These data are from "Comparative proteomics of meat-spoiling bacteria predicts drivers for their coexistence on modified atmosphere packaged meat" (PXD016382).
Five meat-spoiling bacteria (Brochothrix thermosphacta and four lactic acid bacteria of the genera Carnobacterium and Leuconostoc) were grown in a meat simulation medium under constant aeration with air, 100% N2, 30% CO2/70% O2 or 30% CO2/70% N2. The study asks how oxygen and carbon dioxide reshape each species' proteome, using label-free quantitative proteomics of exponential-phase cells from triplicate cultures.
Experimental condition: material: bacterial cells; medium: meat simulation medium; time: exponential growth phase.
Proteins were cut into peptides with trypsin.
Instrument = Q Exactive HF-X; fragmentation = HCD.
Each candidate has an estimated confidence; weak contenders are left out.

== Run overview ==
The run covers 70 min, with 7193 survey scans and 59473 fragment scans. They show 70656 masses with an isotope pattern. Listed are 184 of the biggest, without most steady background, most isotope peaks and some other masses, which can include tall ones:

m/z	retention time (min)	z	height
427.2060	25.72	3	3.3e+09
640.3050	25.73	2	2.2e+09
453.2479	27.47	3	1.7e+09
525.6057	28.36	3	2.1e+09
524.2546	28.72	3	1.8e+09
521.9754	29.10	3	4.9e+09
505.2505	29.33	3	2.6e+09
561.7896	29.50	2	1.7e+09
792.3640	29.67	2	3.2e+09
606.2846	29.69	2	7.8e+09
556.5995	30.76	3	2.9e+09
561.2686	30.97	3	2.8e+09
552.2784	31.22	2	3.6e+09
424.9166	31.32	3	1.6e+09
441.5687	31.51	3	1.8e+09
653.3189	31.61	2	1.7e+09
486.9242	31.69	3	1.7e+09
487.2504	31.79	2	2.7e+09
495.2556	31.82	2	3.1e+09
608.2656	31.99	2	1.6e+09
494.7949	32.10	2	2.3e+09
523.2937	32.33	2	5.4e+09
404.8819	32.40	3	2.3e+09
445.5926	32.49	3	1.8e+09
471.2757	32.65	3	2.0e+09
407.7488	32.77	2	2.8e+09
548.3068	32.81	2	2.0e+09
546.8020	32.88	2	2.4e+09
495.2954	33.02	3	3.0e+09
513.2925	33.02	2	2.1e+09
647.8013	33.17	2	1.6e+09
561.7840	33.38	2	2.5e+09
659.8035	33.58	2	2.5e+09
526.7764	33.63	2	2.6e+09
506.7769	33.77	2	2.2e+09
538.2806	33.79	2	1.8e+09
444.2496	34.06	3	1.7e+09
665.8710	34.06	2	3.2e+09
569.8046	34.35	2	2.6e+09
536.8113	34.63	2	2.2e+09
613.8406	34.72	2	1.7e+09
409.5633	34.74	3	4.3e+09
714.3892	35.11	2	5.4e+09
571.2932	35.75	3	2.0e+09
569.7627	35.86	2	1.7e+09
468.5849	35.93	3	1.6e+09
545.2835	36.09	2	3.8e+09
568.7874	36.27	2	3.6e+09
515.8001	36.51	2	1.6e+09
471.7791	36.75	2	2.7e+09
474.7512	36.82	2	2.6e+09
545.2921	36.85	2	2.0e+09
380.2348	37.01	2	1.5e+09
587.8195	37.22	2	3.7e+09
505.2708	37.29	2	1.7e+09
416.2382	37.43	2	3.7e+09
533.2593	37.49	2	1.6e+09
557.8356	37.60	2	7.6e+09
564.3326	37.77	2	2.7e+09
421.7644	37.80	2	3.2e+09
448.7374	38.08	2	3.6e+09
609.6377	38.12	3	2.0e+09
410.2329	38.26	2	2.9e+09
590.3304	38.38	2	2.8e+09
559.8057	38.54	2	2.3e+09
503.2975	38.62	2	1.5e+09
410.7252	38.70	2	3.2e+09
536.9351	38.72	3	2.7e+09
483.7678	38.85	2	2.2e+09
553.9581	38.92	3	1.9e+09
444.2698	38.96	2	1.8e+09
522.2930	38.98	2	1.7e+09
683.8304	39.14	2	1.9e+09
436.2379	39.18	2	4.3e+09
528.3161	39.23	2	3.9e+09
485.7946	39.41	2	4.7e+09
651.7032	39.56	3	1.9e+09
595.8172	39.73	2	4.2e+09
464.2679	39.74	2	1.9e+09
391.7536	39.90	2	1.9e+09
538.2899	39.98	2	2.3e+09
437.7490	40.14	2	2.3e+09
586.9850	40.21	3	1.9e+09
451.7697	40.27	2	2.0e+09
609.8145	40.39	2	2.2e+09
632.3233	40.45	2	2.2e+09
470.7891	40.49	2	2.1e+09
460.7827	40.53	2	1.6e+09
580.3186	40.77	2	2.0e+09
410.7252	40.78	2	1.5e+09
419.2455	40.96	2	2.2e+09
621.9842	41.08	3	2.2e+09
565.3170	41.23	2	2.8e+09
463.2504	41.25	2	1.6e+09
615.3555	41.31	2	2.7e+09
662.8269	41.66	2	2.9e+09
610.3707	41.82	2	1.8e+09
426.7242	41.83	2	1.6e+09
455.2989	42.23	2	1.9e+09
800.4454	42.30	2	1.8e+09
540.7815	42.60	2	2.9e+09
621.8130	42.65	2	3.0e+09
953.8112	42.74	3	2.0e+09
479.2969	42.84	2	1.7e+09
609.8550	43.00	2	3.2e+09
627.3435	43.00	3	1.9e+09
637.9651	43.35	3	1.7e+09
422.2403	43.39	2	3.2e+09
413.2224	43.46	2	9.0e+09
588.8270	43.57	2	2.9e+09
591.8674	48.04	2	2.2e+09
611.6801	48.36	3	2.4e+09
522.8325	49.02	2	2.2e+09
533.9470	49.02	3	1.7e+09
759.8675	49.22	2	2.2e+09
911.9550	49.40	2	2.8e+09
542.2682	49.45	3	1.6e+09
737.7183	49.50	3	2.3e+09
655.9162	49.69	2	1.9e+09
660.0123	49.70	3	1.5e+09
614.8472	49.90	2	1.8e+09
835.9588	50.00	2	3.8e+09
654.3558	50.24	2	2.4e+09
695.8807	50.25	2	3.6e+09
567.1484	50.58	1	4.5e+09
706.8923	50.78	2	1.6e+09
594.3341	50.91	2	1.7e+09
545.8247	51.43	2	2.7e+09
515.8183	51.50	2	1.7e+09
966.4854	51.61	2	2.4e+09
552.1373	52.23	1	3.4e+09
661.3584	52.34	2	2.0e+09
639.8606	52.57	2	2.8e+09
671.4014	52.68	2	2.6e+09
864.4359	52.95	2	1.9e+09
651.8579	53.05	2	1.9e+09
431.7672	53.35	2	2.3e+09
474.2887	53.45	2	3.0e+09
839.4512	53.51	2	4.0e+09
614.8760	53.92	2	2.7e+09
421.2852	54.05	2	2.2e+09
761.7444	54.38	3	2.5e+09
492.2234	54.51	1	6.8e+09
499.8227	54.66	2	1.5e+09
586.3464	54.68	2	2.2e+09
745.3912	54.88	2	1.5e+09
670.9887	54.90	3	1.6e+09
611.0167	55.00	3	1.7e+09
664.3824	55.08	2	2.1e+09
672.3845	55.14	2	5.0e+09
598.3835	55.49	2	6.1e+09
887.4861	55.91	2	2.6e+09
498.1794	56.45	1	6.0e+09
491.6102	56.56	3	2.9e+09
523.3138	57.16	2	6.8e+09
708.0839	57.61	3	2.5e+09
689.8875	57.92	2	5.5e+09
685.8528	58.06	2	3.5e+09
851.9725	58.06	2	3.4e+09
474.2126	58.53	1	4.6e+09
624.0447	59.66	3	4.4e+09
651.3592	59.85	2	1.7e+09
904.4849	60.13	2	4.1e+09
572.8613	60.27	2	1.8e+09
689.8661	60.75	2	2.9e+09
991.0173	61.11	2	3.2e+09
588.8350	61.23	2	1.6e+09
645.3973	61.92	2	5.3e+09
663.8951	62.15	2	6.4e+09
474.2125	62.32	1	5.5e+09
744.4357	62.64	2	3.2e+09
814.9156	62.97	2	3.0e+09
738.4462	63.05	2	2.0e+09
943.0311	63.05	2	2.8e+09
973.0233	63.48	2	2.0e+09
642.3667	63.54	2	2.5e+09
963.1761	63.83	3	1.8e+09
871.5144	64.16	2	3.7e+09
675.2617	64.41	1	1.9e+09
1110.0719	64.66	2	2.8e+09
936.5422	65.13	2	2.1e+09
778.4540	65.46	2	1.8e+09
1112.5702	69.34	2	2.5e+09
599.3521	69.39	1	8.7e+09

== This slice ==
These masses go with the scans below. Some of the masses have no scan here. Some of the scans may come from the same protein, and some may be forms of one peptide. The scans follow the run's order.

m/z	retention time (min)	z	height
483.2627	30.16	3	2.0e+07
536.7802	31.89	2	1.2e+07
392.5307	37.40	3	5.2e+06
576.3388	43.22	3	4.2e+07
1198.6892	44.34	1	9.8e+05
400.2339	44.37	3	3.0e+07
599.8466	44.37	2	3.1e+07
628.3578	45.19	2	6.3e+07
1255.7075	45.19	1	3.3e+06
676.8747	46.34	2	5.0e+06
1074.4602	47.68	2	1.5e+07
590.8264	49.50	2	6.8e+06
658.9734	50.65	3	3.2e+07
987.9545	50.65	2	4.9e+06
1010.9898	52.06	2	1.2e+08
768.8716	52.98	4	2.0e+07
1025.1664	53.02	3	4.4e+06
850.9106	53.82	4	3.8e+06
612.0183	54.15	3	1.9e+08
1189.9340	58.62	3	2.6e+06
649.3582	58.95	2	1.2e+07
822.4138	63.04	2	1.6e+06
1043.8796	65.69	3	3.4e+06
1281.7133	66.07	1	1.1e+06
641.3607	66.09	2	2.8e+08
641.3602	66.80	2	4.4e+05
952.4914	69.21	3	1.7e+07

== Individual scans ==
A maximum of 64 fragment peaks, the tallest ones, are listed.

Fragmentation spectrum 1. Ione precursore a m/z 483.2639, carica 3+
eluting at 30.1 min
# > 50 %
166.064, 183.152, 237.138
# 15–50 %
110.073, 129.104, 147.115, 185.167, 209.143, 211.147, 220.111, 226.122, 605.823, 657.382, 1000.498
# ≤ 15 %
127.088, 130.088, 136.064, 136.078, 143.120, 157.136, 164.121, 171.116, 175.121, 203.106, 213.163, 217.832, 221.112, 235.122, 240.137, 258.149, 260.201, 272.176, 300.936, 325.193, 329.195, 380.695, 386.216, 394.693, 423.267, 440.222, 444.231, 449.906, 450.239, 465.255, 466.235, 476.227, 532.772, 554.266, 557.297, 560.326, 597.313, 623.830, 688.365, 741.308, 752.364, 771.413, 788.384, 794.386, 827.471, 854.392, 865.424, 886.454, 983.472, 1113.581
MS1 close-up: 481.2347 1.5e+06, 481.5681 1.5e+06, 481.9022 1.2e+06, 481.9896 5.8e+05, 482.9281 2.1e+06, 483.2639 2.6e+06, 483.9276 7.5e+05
Candidate: VHPINDNPHYLK with an M+1 precursor - 99%
Fragment annotation: 110.073 -> Imm-H, 129.104 -> y1-H2O, 130.088 -> y1-NH3, 136.078 -> Imm-Y, 147.115 -> y1, 183.152 -> int(PI-CO), 209.143 -> a2, 211.147 -> int(PI), 235.122 -> int(HP), 237.138 -> b2, 260.201 -> y2, 325.193 -> int(PIN), 329.195 -> y5(2+), 386.216 -> y6(2+), 423.267 -> y3, 440.222 -> int(PIND), 444.231 -> b8(2+), 449.906 -> y11(3+), 450.239 -> y11(3+) 13C, 554.266 -> int(PINDN), 557.297 -> y9(2+), 560.326 -> y4, 597.313 -> y10-NH3(2+), 605.823 -> y10(2+), 657.382 -> y5, 886.454 -> y7, 983.472 -> y8-NH3, 1000.498 -> y8, 1113.581 -> y9

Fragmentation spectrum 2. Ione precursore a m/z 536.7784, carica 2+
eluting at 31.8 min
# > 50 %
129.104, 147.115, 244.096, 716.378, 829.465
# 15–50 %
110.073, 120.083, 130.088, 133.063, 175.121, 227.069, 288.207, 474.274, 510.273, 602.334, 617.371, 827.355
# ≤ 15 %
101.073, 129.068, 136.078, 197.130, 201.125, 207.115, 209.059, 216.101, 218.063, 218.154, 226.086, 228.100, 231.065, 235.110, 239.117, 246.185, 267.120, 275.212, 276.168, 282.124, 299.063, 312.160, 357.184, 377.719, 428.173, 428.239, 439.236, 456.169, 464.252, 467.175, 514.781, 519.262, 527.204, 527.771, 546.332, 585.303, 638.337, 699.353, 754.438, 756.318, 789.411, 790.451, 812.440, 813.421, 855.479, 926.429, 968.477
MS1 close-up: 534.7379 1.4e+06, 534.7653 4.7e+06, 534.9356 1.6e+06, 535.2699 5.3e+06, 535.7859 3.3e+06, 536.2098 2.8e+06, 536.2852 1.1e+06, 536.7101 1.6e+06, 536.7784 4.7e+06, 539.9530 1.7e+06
Candidate: DQLNQGELR - 99%
Fragment annotation: 101.073 -> Imm-Q, 175.121 -> y1, 216.101 -> a2, 226.086 -> b2-H2O, 227.069 -> b2-NH3, 244.096 -> b2, 288.207 -> y2, 357.184 -> b3, 474.274 -> y4, 527.771 -> parent-H2O(2+), 585.303 -> y5-NH3, 602.334 -> y5, 699.353 -> y6-NH3, 716.378 -> y6, 812.440 -> y7-NH3, 829.465 -> y7

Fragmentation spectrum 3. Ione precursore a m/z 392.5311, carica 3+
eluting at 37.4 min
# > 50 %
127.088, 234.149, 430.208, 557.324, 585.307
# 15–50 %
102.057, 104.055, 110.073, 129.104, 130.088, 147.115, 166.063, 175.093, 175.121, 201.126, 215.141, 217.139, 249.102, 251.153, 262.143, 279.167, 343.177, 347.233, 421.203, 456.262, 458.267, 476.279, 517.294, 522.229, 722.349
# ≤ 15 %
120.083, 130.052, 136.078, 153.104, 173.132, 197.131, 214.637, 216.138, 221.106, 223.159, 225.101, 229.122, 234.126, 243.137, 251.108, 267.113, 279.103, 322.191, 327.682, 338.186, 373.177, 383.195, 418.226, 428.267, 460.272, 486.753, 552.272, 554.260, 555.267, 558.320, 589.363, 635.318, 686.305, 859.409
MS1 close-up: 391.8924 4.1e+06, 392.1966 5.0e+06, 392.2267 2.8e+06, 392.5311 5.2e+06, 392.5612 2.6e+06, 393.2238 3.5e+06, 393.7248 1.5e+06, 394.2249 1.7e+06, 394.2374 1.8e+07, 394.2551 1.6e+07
Candidate: AMIHSLMEDK with an M+1 precursor - 99%
Fragment annotation: 102.057 -> Imm-E, 104.055 -> Imm-M, 110.073 -> Imm-H, 129.104 -> y1-H2O, 130.088 -> y1-NH3, 147.115 -> y1, 175.093 -> a2, 262.143 -> y2, 338.186 -> int(IHS), 373.177 -> y3-H2O, 421.203 -> y7-H2O(2+), 430.208 -> y7(2+), 486.753 -> y8(2+), 522.229 -> y4, 552.272 -> y9(2+), 635.318 -> y5, 722.349 -> y6, 859.409 -> y7

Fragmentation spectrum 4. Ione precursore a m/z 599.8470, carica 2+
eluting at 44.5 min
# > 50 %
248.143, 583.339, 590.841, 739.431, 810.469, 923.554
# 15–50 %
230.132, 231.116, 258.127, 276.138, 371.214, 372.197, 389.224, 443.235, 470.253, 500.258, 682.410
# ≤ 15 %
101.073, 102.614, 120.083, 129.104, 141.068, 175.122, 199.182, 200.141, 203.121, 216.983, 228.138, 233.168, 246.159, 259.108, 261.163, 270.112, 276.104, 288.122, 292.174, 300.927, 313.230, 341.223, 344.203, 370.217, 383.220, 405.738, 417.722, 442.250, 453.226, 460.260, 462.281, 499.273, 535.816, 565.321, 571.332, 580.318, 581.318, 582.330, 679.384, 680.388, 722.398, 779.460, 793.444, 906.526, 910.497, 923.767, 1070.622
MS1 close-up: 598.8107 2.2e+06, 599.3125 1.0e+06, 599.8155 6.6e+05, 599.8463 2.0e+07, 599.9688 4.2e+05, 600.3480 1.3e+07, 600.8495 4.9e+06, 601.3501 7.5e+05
Candidate: QFLAGVLSHAR - 99%
Fragment annotation: 101.073 -> a1, 120.083 -> Imm-F, 175.122 -> y1, 228.138 -> int(AGV), 233.168 -> int(FL-CO), 246.159 -> y2, 248.143 -> a2, 258.127 -> b2-H2O, 259.108 -> b2-NH3, 261.163 -> int(FL), 276.138 -> b2, 292.174 -> y5(2+), 341.223 -> int(LAGV), 370.217 -> y7(2+), 371.214 -> b3-H2O, 372.197 -> b3-NH3, 383.220 -> y3, 389.224 -> b3, 405.738 -> y8(2+), 442.250 -> b4-H2O, 443.235 -> b4-NH3, 453.226 -> y4-NH3, 460.260 -> b4, 462.281 -> y9(2+), 470.253 -> y4, 499.273 -> b5-H2O, 500.258 -> b5-NH3, 535.816 -> y10(2+), 583.339 -> y5, 590.841 -> parent-H2O(2+), 682.410 -> y6, 722.398 -> y7-NH3, 739.431 -> y7, 793.444 -> y8-NH3, 810.469 -> y8, 906.526 -> y9-NH3, 923.554 -> y9, 1070.622 -> y10

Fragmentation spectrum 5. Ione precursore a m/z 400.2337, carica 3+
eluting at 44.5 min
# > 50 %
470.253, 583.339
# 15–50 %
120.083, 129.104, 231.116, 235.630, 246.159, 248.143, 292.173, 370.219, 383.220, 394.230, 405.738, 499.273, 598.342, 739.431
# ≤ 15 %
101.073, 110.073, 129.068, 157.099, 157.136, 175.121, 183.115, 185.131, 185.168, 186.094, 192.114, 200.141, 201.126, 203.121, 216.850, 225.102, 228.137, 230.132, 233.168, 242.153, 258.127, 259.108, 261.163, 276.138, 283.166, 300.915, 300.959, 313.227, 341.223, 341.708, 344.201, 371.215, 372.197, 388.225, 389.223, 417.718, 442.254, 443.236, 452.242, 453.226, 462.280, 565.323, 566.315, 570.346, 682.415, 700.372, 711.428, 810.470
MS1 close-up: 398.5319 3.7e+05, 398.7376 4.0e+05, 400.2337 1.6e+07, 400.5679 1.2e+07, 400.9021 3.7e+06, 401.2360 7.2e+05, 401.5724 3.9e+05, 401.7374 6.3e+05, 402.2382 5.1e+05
Same neutral mass as scan 4, at another charge and at about the same time. The peaks in common include that scan's y5, y5(2+), y6, y7, y7(2+), y8, y8(2+) and y9(2+).
Candidate: QFLAGVLSHAR - 99%
Fragment annotation: 101.073 -> a1, 110.073 -> Imm-H, 120.083 -> Imm-F, 129.068 -> int(AG), 129.104 -> int(GV-CO), 157.099 -> int(GV), 157.136 -> int(LA-CO), 175.121 -> y1, 183.115 -> int(LS-H2O), 185.131 -> int(LA), 192.114 -> y3(2+), 201.126 -> int(LS), 225.102 -> int(SH), 228.137 -> int(AGV), 233.168 -> int(FL-CO), 235.630 -> y4(2+), 242.153 -> int(LAG), 246.159 -> y2, 248.143 -> a2, 258.127 -> b2-H2O, 259.108 -> b2-NH3, 261.163 -> int(FL), 276.138 -> b2, 283.166 -> y5-H2O(2+), 292.173 -> y5(2+), 341.223 -> int(LAGV), 341.708 -> y6(2+), 370.219 -> y7(2+), 371.215 -> b3-H2O, 372.197 -> b3-NH3, 383.220 -> y3, 389.223 -> b3, 394.230 -> parent-H2O(3+), 405.738 -> y8(2+), 442.254 -> b4-H2O, 443.236 -> b4-NH3, 452.242 -> y4-H2O, 453.226 -> y4-NH3, 462.280 -> y9(2+), 470.253 -> y4, 499.273 -> b5-H2O, 565.323 -> y5-H2O, 566.315 -> y5-NH3, 583.339 -> y5, 598.342 -> b6-H2O, 682.415 -> y6, 711.428 -> b7-H2O, 739.431 -> y7, 810.470 -> y8

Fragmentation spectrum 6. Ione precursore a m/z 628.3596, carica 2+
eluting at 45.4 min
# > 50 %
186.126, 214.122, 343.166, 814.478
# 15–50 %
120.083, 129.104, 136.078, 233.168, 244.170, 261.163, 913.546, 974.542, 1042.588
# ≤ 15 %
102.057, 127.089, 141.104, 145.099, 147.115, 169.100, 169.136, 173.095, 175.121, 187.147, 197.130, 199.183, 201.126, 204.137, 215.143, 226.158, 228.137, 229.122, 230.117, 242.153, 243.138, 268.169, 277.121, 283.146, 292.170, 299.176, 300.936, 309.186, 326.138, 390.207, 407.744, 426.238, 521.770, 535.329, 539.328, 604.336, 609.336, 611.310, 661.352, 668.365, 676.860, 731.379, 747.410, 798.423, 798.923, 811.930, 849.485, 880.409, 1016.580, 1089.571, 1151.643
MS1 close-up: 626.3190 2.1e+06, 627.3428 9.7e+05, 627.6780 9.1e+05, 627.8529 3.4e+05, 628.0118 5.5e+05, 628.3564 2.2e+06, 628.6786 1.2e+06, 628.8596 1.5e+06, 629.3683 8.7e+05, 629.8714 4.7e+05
Candidate: NVEVPISQLEK - 99%
Fragment annotation: 102.057 -> Imm-E, 129.104 -> y1-H2O, 147.115 -> y1, 169.136 -> int(VP-CO), 186.126 -> a2, 197.130 -> int(VP), 201.126 -> int(IS), 214.122 -> b2, 215.143 -> int(LE-CO), 229.122 -> int(VE), 242.153 -> int(QL), 243.138 -> int(LE), 326.138 -> b3-NH3, 343.166 -> b3, 407.744 -> y7(2+), 426.238 -> int(PISQ), 539.328 -> int(PISQL), 604.336 -> y5, 668.365 -> int(PISQLE), 814.478 -> y7, 913.546 -> y8, 1042.588 -> y9
Probable co-eluting peptide: LFELYKDPNLDYKPK [z=3] - 244.170 -> y2, 261.163 -> b2, 390.207 -> b3, 535.329 -> y4, 974.542 -> y8, 1089.571 -> y9

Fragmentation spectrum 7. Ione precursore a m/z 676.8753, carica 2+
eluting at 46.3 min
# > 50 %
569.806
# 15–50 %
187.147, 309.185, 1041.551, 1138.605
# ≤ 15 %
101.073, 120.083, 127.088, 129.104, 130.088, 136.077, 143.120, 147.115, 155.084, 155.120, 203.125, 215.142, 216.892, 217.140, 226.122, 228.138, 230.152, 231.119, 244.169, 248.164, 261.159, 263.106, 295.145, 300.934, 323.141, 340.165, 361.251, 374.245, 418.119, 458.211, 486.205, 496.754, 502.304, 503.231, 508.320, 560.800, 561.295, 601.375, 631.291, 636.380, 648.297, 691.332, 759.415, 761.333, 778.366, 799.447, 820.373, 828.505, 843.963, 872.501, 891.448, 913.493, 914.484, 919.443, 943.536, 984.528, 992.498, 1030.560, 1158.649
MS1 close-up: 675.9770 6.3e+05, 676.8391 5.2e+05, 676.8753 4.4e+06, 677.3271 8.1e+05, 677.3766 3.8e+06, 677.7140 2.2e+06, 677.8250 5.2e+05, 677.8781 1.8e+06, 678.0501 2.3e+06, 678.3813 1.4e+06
Candidate: TIPGANYQFITK - 99%
Fragment annotation: 101.073 -> Imm-Q, 120.083 -> Imm-F, 127.088 -> int(PG-CO), 129.104 -> y1-H2O, 130.088 -> y1-NH3, 136.077 -> Imm-Y, 147.115 -> y1, 155.084 -> int(PG), 187.147 -> a2, 215.142 -> b2, 226.122 -> int(PGA), 230.152 -> y2-H2O, 248.164 -> y2, 340.165 -> int(PGAN), 361.251 -> y3, 503.231 -> int(PGANY), 508.320 -> y4, 560.800 -> y10-H2O(2+), 561.295 -> y10-NH3(2+), 569.806 -> y10(2+), 631.291 -> int(PGANYQ), 636.380 -> y5, 799.447 -> y6, 913.493 -> y7, 984.528 -> y8, 992.498 -> b9, 1041.551 -> y9, 1138.605 -> y10

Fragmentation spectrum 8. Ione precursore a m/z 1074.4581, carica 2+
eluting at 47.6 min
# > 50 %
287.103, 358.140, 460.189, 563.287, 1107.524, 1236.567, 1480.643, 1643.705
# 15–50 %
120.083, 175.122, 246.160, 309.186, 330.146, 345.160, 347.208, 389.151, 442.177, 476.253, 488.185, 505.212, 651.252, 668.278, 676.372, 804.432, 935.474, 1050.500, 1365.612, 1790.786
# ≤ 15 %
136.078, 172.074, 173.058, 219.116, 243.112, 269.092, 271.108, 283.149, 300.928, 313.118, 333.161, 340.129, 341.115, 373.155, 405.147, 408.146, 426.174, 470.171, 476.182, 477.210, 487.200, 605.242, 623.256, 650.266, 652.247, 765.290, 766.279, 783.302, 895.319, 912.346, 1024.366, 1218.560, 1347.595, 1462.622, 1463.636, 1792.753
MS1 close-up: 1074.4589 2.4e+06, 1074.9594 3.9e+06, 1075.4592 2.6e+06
Candidate: DGNAFYDEEGDMQLSETAR - 99%
Fragment annotation: 120.083 -> Imm-F, 136.078 -> Imm-Y, 172.074 -> int(GN), 173.058 -> b2, 175.122 -> y1, 219.116 -> int(AF), 243.112 -> int(GNA), 246.160 -> y2, 269.092 -> b3-H2O, 287.103 -> b3, 330.146 -> a4, 333.161 -> int(NAF), 340.129 -> b4-H2O, 341.115 -> b4-NH3, 347.208 -> y3, 358.140 -> b4, 408.146 -> int(YDE), 426.174 -> int(FYD), 476.253 -> y4, 487.200 -> b5-H2O, 488.185 -> b5-NH3, 505.212 -> b5, 563.287 -> y5, 650.266 -> b6-H2O, 651.252 -> b6-NH3, 668.278 -> b6, 676.372 -> y6, 765.290 -> b7-H2O, 766.279 -> b7-NH3, 783.302 -> b7, 804.432 -> y7, 895.319 -> b8-NH3, 912.346 -> b8, 935.474 -> y8, 1024.366 -> b9-NH3, 1050.500 -> y9, 1107.524 -> y10, 1218.560 -> y11-H2O, 1236.567 -> y11, 1347.595 -> y12-H2O, 1365.612 -> y12, 1462.622 -> y13-H2O, 1463.636 -> y13-H2O 13C, 1480.643 -> y13, 1643.705 -> y14, 1790.786 -> y15

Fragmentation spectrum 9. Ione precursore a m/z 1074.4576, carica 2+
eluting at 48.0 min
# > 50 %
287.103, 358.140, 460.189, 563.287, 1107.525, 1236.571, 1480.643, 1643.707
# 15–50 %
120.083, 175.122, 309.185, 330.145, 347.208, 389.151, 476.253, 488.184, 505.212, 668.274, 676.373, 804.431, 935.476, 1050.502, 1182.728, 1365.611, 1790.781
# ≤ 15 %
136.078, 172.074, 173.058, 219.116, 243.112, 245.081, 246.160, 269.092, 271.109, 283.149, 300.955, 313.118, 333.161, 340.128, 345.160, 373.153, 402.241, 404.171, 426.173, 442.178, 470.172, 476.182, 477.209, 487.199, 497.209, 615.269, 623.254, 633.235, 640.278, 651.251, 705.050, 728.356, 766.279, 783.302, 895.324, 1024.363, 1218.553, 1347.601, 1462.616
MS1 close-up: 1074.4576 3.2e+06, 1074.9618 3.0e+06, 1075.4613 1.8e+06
Same precursor as scan 8 and at about the same time. Recurring here: that scan's y8, y9, y10, y11, y12, y13, y14 and y15.
Candidate: DGNAFYDEEGDMQLSETAR - 99%
Fragment annotation: 120.083 -> Imm-F, 136.078 -> Imm-Y, 172.074 -> int(GN), 173.058 -> b2, 175.122 -> y1, 219.116 -> int(AF), 243.112 -> int(GNA), 245.081 -> int(DE), 246.160 -> y2, 269.092 -> b3-H2O, 287.103 -> b3, 330.145 -> a4, 333.161 -> int(NAF), 340.128 -> b4-H2O, 347.208 -> y3, 358.140 -> b4, 426.173 -> int(FYD), 476.253 -> y4, 487.199 -> b5-H2O, 488.184 -> b5-NH3, 497.209 -> int(AFYD), 505.212 -> b5, 563.287 -> y5, 640.278 -> a6, 651.251 -> b6-NH3, 668.274 -> b6, 676.373 -> y6, 766.279 -> b7-NH3, 783.302 -> b7, 804.431 -> y7, 895.324 -> b8-NH3, 935.476 -> y8, 1024.363 -> b9-NH3, 1050.502 -> y9, 1107.525 -> y10, 1218.553 -> y11-H2O, 1236.571 -> y11, 1347.601 -> y12-H2O, 1365.611 -> y12, 1462.616 -> y13-H2O, 1480.643 -> y13, 1643.707 -> y14, 1790.781 -> y15

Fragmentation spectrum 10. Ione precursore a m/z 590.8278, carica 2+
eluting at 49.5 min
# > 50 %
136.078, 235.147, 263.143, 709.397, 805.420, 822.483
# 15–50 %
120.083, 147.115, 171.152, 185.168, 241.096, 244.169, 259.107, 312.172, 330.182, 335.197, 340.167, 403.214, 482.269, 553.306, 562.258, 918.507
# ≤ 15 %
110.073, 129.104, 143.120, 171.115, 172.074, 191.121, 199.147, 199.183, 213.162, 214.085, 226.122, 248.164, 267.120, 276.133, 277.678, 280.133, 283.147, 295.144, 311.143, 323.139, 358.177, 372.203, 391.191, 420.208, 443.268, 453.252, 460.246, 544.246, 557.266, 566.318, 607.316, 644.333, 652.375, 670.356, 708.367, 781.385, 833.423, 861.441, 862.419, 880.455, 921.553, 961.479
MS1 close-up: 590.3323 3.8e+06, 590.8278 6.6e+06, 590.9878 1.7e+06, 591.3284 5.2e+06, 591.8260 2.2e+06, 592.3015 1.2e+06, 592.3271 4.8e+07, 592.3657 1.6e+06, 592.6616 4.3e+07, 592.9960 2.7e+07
Candidate: VYLPTFSEPK - 90%
Fragment annotation: 120.083 -> Imm-F, 129.104 -> y1-H2O, 136.078 -> Imm-Y, 147.115 -> y1, 235.147 -> a2, 244.169 -> y2, 263.143 -> b2, 403.214 -> y7(2+), 460.246 -> y4, 562.258 -> int(PTFSE), 607.316 -> y5, 708.367 -> y6, 805.420 -> y7, 918.507 -> y8
Probable co-eluting peptide: GGGSVLGVAFSTK [z=2] - 172.074 -> b3, 248.164 -> y2, 259.107 -> b4, 335.197 -> y3, 358.177 -> b5, 482.269 -> y4, 553.306 -> y5, 652.375 -> y6, 709.397 -> y7, 822.483 -> y8, 921.553 -> y9

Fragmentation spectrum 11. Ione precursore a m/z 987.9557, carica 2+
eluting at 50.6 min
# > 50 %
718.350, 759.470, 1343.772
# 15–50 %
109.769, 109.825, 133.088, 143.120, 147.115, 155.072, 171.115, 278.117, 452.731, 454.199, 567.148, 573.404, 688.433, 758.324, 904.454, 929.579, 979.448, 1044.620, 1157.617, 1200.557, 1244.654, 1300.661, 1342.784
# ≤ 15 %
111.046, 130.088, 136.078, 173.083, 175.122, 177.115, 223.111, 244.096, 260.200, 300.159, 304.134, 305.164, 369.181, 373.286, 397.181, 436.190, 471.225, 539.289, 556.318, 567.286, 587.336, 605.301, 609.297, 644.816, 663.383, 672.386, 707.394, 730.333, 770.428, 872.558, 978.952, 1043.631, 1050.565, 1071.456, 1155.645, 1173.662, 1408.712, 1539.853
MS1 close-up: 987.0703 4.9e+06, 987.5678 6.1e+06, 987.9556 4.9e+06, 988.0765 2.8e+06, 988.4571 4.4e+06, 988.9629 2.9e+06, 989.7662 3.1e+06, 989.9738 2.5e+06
Candidate: GGYFDFAPTDLGENC[Carbamidomethyl]RR - 90%
Fragment annotation: 136.078 -> Imm-Y, 175.122 -> y1, 278.117 -> b3, 300.159 -> int(LGE), 605.301 -> y4, 609.297 -> y10(2+), 644.816 -> y11(2+), 718.350 -> y12(2+), 730.333 -> a7, 758.324 -> b7, 904.454 -> y7, 978.952 -> parent-H2O(2+), 979.448 -> parent-NH3(2+), 1071.456 -> b10, 1200.557 -> y10-NH3

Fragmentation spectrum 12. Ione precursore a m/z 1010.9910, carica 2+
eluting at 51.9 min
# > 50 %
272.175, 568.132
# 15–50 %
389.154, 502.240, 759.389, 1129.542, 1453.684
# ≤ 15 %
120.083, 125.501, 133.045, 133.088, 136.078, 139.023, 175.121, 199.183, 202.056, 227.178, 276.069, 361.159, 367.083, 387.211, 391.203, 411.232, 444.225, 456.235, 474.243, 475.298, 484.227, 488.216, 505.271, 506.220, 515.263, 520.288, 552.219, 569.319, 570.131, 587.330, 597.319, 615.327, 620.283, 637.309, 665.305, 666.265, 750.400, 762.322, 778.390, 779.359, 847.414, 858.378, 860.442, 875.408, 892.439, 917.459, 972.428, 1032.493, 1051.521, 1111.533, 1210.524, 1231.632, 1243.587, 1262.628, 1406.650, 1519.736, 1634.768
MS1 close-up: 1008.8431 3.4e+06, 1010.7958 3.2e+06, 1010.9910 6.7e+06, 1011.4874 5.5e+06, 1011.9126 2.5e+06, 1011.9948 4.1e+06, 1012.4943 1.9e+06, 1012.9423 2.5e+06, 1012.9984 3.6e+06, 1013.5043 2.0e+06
Candidate: LIC[Carbamidomethyl]DIYNPDGTPFAGDPR - 99%
Fragment annotation: 120.083 -> Imm-F, 133.045 -> Imm-C(cam), 136.078 -> Imm-Y, 175.121 -> y1, 199.183 -> a2, 227.178 -> b2, 272.175 -> y2, 276.069 -> int(C[Carbamidomethyl]D), 387.211 -> b3, 389.154 -> int(IC[Carbamidomethyl]D), 391.203 -> int(IYN), 444.225 -> y4, 474.243 -> a4, 484.227 -> b4-H2O, 502.240 -> b4, 515.263 -> y5, 552.219 -> int(C[Carbamidomethyl]DIY), 587.330 -> a5, 597.319 -> b5-H2O, 615.327 -> b5, 750.400 -> a6, 759.389 -> y7, 778.390 -> b6, 860.442 -> y8, 875.408 -> b7-NH3, 892.439 -> b7, 917.459 -> y9, 1032.493 -> y10, 1111.533 -> y11-H2O, 1129.542 -> y11, 1243.587 -> y12, 1406.650 -> y13, 1519.736 -> y14, 1634.768 -> b15

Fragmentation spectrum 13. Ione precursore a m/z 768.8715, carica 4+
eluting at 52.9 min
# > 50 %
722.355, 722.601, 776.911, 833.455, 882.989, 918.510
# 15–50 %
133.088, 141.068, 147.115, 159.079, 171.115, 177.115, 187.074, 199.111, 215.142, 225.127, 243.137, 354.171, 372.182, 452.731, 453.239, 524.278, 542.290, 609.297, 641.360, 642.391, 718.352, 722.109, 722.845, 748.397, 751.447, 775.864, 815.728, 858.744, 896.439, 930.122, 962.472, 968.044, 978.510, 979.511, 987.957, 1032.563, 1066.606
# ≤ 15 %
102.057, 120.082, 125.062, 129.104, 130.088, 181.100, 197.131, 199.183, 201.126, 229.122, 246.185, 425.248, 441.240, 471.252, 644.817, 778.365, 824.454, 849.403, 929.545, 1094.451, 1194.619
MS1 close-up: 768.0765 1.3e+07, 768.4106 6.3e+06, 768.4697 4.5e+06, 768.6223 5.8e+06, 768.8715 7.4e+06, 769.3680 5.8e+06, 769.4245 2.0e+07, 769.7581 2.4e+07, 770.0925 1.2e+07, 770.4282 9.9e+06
Candidate: GEPTLELNDKGGYFDFAPTDLGENC[Carbamidomethyl]RR with an M+1 precursor - 85%
Fragment annotation: 102.057 -> Imm-E, 120.082 -> Imm-F, 159.079 -> a2, 187.074 -> b2, 452.731 -> y7(2+), 609.297 -> y10(2+), 644.817 -> y11(2+), 718.352 -> y12(2+), 722.109 -> y25(4+), 722.355 -> y25(4+) 13C, 722.601 -> y25(4+) 13C2, 722.845 -> y25(4+) 13C3, 775.864 -> y13(2+), 815.728 -> y21(3+), 849.403 -> y14(2+), 858.744 -> y22(3+), 896.439 -> y23(3+), 930.122 -> y24(3+), 962.472 -> y25(3+), 987.957 -> y17(2+)

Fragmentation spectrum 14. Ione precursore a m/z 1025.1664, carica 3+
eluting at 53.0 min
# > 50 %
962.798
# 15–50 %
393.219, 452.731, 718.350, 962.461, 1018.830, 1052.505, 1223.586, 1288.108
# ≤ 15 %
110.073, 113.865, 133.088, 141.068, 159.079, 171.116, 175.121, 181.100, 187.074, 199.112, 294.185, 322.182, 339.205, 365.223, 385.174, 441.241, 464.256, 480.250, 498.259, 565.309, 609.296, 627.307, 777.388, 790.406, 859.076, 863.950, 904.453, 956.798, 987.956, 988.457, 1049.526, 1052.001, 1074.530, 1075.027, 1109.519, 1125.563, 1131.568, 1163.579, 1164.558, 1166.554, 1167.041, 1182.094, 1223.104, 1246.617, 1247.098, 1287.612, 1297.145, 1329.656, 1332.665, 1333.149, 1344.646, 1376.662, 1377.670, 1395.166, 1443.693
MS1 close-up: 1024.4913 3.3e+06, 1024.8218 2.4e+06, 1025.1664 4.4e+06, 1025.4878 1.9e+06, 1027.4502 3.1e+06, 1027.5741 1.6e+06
Candidate: GEPTLELN[Deamidated]DKGGYFDFAPTDLGENC[Carbamidomethyl]RR with an M+1 precursor - 90%
Fragment annotation: 159.079 -> a2, 175.121 -> y1, 187.074 -> b2, 385.174 -> b4, 441.241 -> int(EPTL), 452.731 -> y7(2+), 480.250 -> b5-H2O, 498.259 -> b5, 609.296 -> y10(2+), 627.307 -> b6, 718.350 -> y12(2+), 904.453 -> y7, 962.798 -> y25(3+), 987.956 -> y17(2+), 988.457 -> y17(2+) 13C, 1052.001 -> y18(2+), 1052.505 -> y18(2+) 13C, 1109.519 -> y19(2+), 1167.041 -> y20(2+), 1288.108 -> y22(2+), 1344.646 -> y23(2+), 1395.166 -> y24(2+), 1443.693 -> y25(2+)

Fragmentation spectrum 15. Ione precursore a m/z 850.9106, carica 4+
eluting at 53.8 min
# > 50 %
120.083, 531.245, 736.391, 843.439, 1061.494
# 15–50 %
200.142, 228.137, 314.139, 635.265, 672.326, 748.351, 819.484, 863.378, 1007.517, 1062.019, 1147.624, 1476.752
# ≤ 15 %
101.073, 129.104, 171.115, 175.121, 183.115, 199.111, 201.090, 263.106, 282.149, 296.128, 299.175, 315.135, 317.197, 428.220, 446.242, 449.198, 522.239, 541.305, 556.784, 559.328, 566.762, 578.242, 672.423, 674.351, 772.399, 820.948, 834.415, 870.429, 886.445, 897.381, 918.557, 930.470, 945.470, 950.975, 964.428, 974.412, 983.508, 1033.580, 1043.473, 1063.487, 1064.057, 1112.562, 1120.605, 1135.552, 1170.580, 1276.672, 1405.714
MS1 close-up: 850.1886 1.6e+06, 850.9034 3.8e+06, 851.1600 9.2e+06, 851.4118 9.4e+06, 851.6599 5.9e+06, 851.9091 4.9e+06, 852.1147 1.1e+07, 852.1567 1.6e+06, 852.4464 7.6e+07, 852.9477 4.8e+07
Candidate: LDEKGEPTLELNDKGGYFDFAPTDLGENC[Carbamidomethyl]R - 99%
Fragment annotation: 120.083 -> Imm-F, 171.115 -> int(LG), 175.121 -> y1, 199.111 -> int(PT), 200.142 -> int(LN-CO), 228.137 -> int(LN), 263.106 -> int(FD), 296.128 -> int(PTD-H2O), 314.139 -> int(PTD), 449.198 -> y3, 522.239 -> y9-H2O(2+), 531.245 -> y9(2+), 556.784 -> b10(2+), 566.762 -> y10(2+), 578.242 -> y4, 635.265 -> y5, 672.326 -> b6, 748.351 -> y6, 863.378 -> y7, 870.429 -> b8, 930.470 -> b17(2+), 964.428 -> y8, 983.508 -> b9, 1043.473 -> y9-H2O, 1112.562 -> b10, 1170.580 -> b21(2+)

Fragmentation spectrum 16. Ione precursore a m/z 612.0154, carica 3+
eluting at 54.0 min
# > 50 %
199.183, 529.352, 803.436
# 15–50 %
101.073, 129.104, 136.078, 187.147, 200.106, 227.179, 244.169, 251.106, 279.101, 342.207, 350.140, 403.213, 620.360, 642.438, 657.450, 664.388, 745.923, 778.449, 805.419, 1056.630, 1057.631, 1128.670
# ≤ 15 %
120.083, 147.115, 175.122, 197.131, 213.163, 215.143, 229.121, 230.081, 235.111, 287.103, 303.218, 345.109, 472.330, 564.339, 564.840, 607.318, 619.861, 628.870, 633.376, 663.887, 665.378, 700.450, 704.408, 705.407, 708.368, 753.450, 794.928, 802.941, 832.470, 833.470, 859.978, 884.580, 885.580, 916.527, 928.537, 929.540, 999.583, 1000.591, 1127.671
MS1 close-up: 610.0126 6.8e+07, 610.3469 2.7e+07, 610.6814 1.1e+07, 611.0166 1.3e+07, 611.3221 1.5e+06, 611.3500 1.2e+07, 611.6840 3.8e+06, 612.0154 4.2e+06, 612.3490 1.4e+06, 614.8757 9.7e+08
Against scan 10, the neutral mass is about 653.38 Da heavier. Recurring here: scan 10's y1, y2, y5, y6, y7 and y7(2+). Shifted by that mass: scan 10's b2 to 916.527 (b8 here).
Candidate: LTDPVKVYLPTFSEPK - 99%
Fragment annotation: 120.083 -> Imm-F, 129.104 -> y1-H2O, 136.078 -> Imm-Y, 147.115 -> y1, 187.147 -> a2, 197.131 -> b2-H2O, 215.143 -> b2, 244.169 -> y2, 403.213 -> y7(2+), 607.318 -> y5, 704.408 -> y12(2+), 708.368 -> y6, 805.419 -> y7, 916.527 -> b8
Probable co-eluting peptide: KLLDYAQAGDNIGALLR [z=3] - 175.122 -> y1, 472.330 -> y4, 529.352 -> y5, 642.438 -> y6, 832.470 -> b7, 928.537 -> y9

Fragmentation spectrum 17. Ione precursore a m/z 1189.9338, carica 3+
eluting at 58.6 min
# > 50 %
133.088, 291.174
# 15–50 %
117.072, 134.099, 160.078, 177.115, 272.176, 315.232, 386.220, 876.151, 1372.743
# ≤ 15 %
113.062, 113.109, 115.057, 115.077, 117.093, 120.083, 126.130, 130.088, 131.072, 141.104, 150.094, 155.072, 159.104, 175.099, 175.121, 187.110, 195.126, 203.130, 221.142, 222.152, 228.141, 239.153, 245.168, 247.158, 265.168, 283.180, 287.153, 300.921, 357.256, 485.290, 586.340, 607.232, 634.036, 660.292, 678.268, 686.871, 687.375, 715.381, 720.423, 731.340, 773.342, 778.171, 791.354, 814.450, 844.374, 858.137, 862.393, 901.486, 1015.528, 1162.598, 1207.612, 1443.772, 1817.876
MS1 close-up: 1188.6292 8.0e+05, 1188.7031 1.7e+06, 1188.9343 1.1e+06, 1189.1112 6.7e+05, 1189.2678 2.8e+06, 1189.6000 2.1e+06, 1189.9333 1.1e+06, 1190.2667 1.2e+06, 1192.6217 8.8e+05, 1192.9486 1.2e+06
Candidate: unknown

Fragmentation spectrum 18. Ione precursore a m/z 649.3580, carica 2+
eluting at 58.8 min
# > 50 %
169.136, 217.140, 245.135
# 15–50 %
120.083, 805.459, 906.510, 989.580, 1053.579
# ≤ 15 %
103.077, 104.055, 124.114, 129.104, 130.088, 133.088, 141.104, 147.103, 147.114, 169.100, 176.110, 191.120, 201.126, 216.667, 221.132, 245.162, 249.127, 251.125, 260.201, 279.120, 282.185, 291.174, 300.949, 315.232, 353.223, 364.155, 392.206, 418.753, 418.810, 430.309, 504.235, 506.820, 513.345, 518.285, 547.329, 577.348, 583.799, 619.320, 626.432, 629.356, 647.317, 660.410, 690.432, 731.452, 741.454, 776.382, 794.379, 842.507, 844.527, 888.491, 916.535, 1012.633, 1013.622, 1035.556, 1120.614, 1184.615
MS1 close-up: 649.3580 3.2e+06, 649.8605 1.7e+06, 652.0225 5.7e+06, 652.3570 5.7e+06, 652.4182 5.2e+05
Candidate: LMFTDIM[Oxidation]GIIK - 99%
Fragment annotation: 104.055 -> Imm-M, 120.083 -> Imm-F, 129.104 -> y1-H2O, 130.088 -> y1-NH3, 147.114 -> y1, 217.140 -> a2, 221.132 -> int(FT-CO), 245.135 -> b2, 249.127 -> int(FT), 251.125 -> int(MF-CO), 260.201 -> y2, 279.120 -> int(MF), 364.155 -> int(FTD), 392.206 -> b3, 430.309 -> y4, 513.345 -> y5-CH4SO, 518.285 -> y9-H2O(2+), 577.348 -> y5, 626.432 -> y6-CH4SO, 690.432 -> y6, 805.459 -> y7, 842.507 -> y8-CH4SO, 888.491 -> y8-H2O, 906.510 -> y8, 989.580 -> y9-CH4SO, 1053.579 -> y9, 1184.615 -> y10

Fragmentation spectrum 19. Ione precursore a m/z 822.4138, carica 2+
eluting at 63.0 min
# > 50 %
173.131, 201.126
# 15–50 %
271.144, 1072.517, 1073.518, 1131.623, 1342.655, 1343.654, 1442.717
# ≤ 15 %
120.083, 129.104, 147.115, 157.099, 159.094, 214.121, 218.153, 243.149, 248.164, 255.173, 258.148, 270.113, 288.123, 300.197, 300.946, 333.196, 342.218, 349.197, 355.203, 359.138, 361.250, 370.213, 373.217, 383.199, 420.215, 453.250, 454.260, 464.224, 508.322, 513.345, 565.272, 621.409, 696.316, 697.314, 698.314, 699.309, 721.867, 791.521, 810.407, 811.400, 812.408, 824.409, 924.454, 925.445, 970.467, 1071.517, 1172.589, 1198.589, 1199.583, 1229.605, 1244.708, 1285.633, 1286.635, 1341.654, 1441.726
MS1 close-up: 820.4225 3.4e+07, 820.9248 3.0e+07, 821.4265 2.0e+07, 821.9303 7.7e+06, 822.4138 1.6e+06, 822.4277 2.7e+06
Candidate: no reliable match

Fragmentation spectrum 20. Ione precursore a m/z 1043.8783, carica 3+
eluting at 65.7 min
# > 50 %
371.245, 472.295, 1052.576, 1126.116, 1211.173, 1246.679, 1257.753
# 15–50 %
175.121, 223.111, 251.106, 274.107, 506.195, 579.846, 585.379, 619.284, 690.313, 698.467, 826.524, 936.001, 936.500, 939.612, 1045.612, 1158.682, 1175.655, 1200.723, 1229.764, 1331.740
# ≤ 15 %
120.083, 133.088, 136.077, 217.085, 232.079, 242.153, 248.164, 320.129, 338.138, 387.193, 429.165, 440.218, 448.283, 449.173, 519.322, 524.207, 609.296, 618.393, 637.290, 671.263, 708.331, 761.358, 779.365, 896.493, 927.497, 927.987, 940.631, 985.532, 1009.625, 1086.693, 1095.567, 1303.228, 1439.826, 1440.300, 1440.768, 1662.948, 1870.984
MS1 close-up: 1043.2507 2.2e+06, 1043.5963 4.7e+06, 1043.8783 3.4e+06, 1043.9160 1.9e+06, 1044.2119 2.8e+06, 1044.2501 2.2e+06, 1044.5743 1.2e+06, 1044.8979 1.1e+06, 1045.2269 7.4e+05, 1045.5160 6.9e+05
Candidate: SYSEGLAAVFPQSEPIKSDLLYDVASLTK with an M+1 precursor - 90%
Fragment annotation: 120.083 -> Imm-F, 136.077 -> Imm-Y, 217.085 -> int(SE), 223.111 -> a2, 242.153 -> int(GLA), 248.164 -> y2, 251.106 -> b2, 274.107 -> int(SEG), 320.129 -> b3-H2O, 338.138 -> b3, 387.193 -> int(SEGL), 448.283 -> y4, 449.173 -> b4-H2O, 506.195 -> b5-H2O, 519.322 -> y5, 524.207 -> b5, 609.296 -> a6, 618.393 -> y6, 619.284 -> b6-H2O, 637.290 -> b6, 690.313 -> b7-H2O, 708.331 -> b7, 761.358 -> b8-H2O, 779.365 -> b8, 896.493 -> y16(2+), 1052.576 -> y19(2+), 1126.116 -> y20(2+), 1175.655 -> y21(2+), 1211.173 -> y22(2+), 1246.679 -> y23(2+), 1303.228 -> y24(2+), 1331.740 -> y25(2+), 1662.948 -> y15

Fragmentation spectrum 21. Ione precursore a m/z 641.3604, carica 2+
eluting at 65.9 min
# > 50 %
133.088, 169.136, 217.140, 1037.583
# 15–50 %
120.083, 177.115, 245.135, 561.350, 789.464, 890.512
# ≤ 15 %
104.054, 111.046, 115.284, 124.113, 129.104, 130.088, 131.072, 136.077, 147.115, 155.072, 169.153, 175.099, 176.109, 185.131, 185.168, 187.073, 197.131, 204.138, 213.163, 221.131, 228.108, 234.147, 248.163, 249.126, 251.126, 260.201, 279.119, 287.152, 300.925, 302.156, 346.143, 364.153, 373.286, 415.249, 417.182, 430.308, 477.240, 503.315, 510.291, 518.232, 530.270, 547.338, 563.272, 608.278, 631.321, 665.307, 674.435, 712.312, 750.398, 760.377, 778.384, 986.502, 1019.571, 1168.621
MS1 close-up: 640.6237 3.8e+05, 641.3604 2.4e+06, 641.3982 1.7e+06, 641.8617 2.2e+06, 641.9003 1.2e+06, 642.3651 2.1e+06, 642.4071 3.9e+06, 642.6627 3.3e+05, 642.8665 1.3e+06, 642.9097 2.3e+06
Against scan 18, this peptide measures about 16.00 Da lighter. Shared peaks include that scan's b2, y1, y2 and y4. Moved by the same mass: that scan's y5 to 561.350, y6 to 674.435, y7 to 789.464, y8 to 890.512, y9 to 1037.583.
Candidate: LMFTDIMGIIK - 99%
Fragment annotation: 104.054 -> Imm-M, 120.083 -> Imm-F, 129.104 -> y1-H2O, 130.088 -> y1-NH3, 147.115 -> y1, 217.140 -> a2, 221.131 -> int(FT-CO), 245.135 -> b2, 249.126 -> int(FT), 251.126 -> int(MF-CO), 260.201 -> y2, 279.119 -> int(MF), 302.156 -> int(IMG), 346.143 -> int(FTD-H2O), 364.153 -> int(FTD), 373.286 -> y3, 417.182 -> int(DIMG), 430.308 -> y4, 477.240 -> int(FTDI), 510.291 -> y9-H2O(2+), 561.350 -> y5, 608.278 -> b5, 674.435 -> y6, 789.464 -> y7, 890.512 -> y8, 1019.571 -> y9-H2O, 1037.583 -> y9, 1168.621 -> y10

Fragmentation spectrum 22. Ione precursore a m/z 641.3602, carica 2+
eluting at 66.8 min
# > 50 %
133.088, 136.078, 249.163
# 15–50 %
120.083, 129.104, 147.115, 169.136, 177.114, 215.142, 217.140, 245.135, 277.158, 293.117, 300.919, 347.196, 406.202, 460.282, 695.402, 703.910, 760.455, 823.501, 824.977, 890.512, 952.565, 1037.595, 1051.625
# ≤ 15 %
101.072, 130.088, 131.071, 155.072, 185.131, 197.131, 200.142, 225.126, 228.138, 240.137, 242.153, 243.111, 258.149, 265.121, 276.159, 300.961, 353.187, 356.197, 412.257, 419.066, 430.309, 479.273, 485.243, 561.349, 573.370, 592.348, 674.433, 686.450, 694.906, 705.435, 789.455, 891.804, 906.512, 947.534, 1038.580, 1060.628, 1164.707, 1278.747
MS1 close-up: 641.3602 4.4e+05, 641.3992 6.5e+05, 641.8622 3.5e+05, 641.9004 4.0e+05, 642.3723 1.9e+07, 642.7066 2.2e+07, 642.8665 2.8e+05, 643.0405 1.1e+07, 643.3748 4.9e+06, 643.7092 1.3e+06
Same precursor as scan 21. The peaks in common include that scan's b2, y1, y4, y5, y6, y7, y8 and y9.
Candidate: LMFTDIMGIIK - 99%
Fragment annotation: 120.083 -> Imm-F, 129.104 -> y1-H2O, 130.088 -> y1-NH3, 147.115 -> y1, 217.140 -> a2, 245.135 -> b2, 430.309 -> y4, 561.349 -> y5, 674.433 -> y6, 789.455 -> y7, 890.512 -> y8, 1037.595 -> y9

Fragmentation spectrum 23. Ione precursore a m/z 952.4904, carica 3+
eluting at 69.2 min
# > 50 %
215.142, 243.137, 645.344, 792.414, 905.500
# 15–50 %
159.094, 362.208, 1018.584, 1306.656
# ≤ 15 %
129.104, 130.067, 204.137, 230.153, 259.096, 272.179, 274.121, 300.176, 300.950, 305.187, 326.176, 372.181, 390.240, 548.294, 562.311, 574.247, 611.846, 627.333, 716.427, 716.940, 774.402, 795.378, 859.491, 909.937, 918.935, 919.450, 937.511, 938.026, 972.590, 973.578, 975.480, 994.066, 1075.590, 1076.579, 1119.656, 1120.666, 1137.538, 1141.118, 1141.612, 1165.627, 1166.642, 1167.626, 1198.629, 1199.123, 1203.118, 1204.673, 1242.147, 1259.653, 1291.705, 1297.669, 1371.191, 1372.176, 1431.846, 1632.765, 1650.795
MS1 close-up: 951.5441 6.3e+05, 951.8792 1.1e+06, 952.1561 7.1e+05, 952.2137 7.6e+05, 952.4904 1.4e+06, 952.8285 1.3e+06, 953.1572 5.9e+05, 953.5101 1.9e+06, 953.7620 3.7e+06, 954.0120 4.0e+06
Candidate: IEESDMYLRPDLTSWLIFPWGTGK with an M+1 precursor - 99%
Fragment annotation: 129.104 -> y1-H2O, 159.094 -> Imm-W, 204.137 -> y2, 215.142 -> a2, 243.137 -> b2, 259.096 -> int(EE), 272.179 -> int(WL-CO), 274.121 -> int(SW), 300.176 -> int(WL), 305.187 -> y3, 326.176 -> int(PDL), 362.208 -> y4, 372.181 -> b3, 548.294 -> y5, 574.247 -> b5, 627.333 -> y6-H2O, 645.344 -> y6, 774.402 -> y7-H2O, 792.414 -> y7, 905.500 -> y8, 909.937 -> b15-H2O(2+), 918.935 -> b15(2+), 937.511 -> y16(2+), 975.480 -> b16(2+), 994.066 -> y17(2+), 1018.584 -> y9, 1075.590 -> y18(2+), 1137.538 -> b9, 1141.118 -> y19(2+), 1141.612 -> y19(2+) 13C, 1198.629 -> y20(2+), 1199.123 -> y20(2+) 13C, 1204.673 -> y10, 1242.147 -> y21(2+), 1291.705 -> y11, 1297.669 -> y22-H2O(2+), 1306.656 -> y22(2+), 1371.191 -> y23(2+), 1632.765 -> b14-H2O, 1650.795 -> b14

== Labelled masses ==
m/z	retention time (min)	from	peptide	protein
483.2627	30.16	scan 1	VHPINDNPHYLK with an M+1 precursor	Beta-lactamase-related domain-containing protein (A0A7Z8D1U5)
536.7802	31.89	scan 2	DQLNQGELR	Beta-lactamase-related domain-containing protein (A0A7Z8D1U5)
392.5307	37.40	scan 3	AMIHSLMEDK with an M+1 precursor	Beta-lactamase-related domain-containing protein (A0A7Z8D1U5)
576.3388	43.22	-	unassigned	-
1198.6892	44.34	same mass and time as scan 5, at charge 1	QFLAGVLSHAR	glnA
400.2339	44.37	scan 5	QFLAGVLSHAR	glnA
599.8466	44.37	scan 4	QFLAGVLSHAR	glnA
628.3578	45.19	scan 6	NVEVPISQLEK	glnA
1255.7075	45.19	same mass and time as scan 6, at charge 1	NVEVPISQLEK	glnA
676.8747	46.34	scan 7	TIPGANYQFITK	Beta-lactamase-related domain-containing protein (A0A7Z8D1U5)
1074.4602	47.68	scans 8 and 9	DGNAFYDEEGDMQLSETAR	glnA
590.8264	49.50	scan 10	VYLPTFSEPK	Beta-lactamase-related domain-containing protein (A0A7Z8D1U5)
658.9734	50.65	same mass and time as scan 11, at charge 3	GGYFDFAPTDLGENC[Carbamidomethyl]RR	glnA
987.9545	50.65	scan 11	GGYFDFAPTDLGENC[Carbamidomethyl]RR	glnA
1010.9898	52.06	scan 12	LIC[Carbamidomethyl]DIYNPDGTPFAGDPR	glnA
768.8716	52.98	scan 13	GEPTLELNDKGGYFDFAPTDLGENC[Carbamidomethyl]RR with an M+1 precursor	glnA
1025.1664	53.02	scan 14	GEPTLELN[Deamidated]DKGGYFDFAPTDLGENC[Carbamidomethyl]RR with an M+1 precursor	glnA
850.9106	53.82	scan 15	LDEKGEPTLELNDKGGYFDFAPTDLGENC[Carbamidomethyl]R	glnA
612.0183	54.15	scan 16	LTDPVKVYLPTFSEPK	Beta-lactamase-related domain-containing protein (A0A7Z8D1U5)
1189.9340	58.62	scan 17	unassigned	-
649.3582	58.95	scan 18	LMFTDIM[Oxidation]GIIK	glnA
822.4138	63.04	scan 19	unassigned	-
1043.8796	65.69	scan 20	SYSEGLAAVFPQSEPIKSDLLYDVASLTK with an M+1 precursor	Beta-lactamase-related domain-containing protein (A0A7Z8D1U5)
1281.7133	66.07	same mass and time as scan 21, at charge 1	LMFTDIMGIIK	glnA
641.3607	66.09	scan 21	LMFTDIMGIIK	glnA
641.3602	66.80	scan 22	LMFTDIMGIIK	glnA
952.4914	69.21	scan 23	IEESDMYLRPDLTSWLIFPWGTGK with an M+1 precursor	glnA

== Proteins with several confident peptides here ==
- Scans 1, 2, 3, 7, 10, 16 and 20: 7 peptides of Beta-lactamase-related domain-containing protein (CKN69_01265, A0A7Z8D1U5). These scans cover residues 7-28, 33-61, 80-95, 116-124 and 314-325 of its 341 residues.
- Scans 4, 5, 6, 8, 9, 11, 12, 13, 14, 15, 18, 21, 22 and 23: 9 peptides of Glutamine synthetase (glnA, A0AAW8RGU0). These scans cover residues 23-44, 63-86, 92-109, 140-170 and 254-283 of its 444 residues.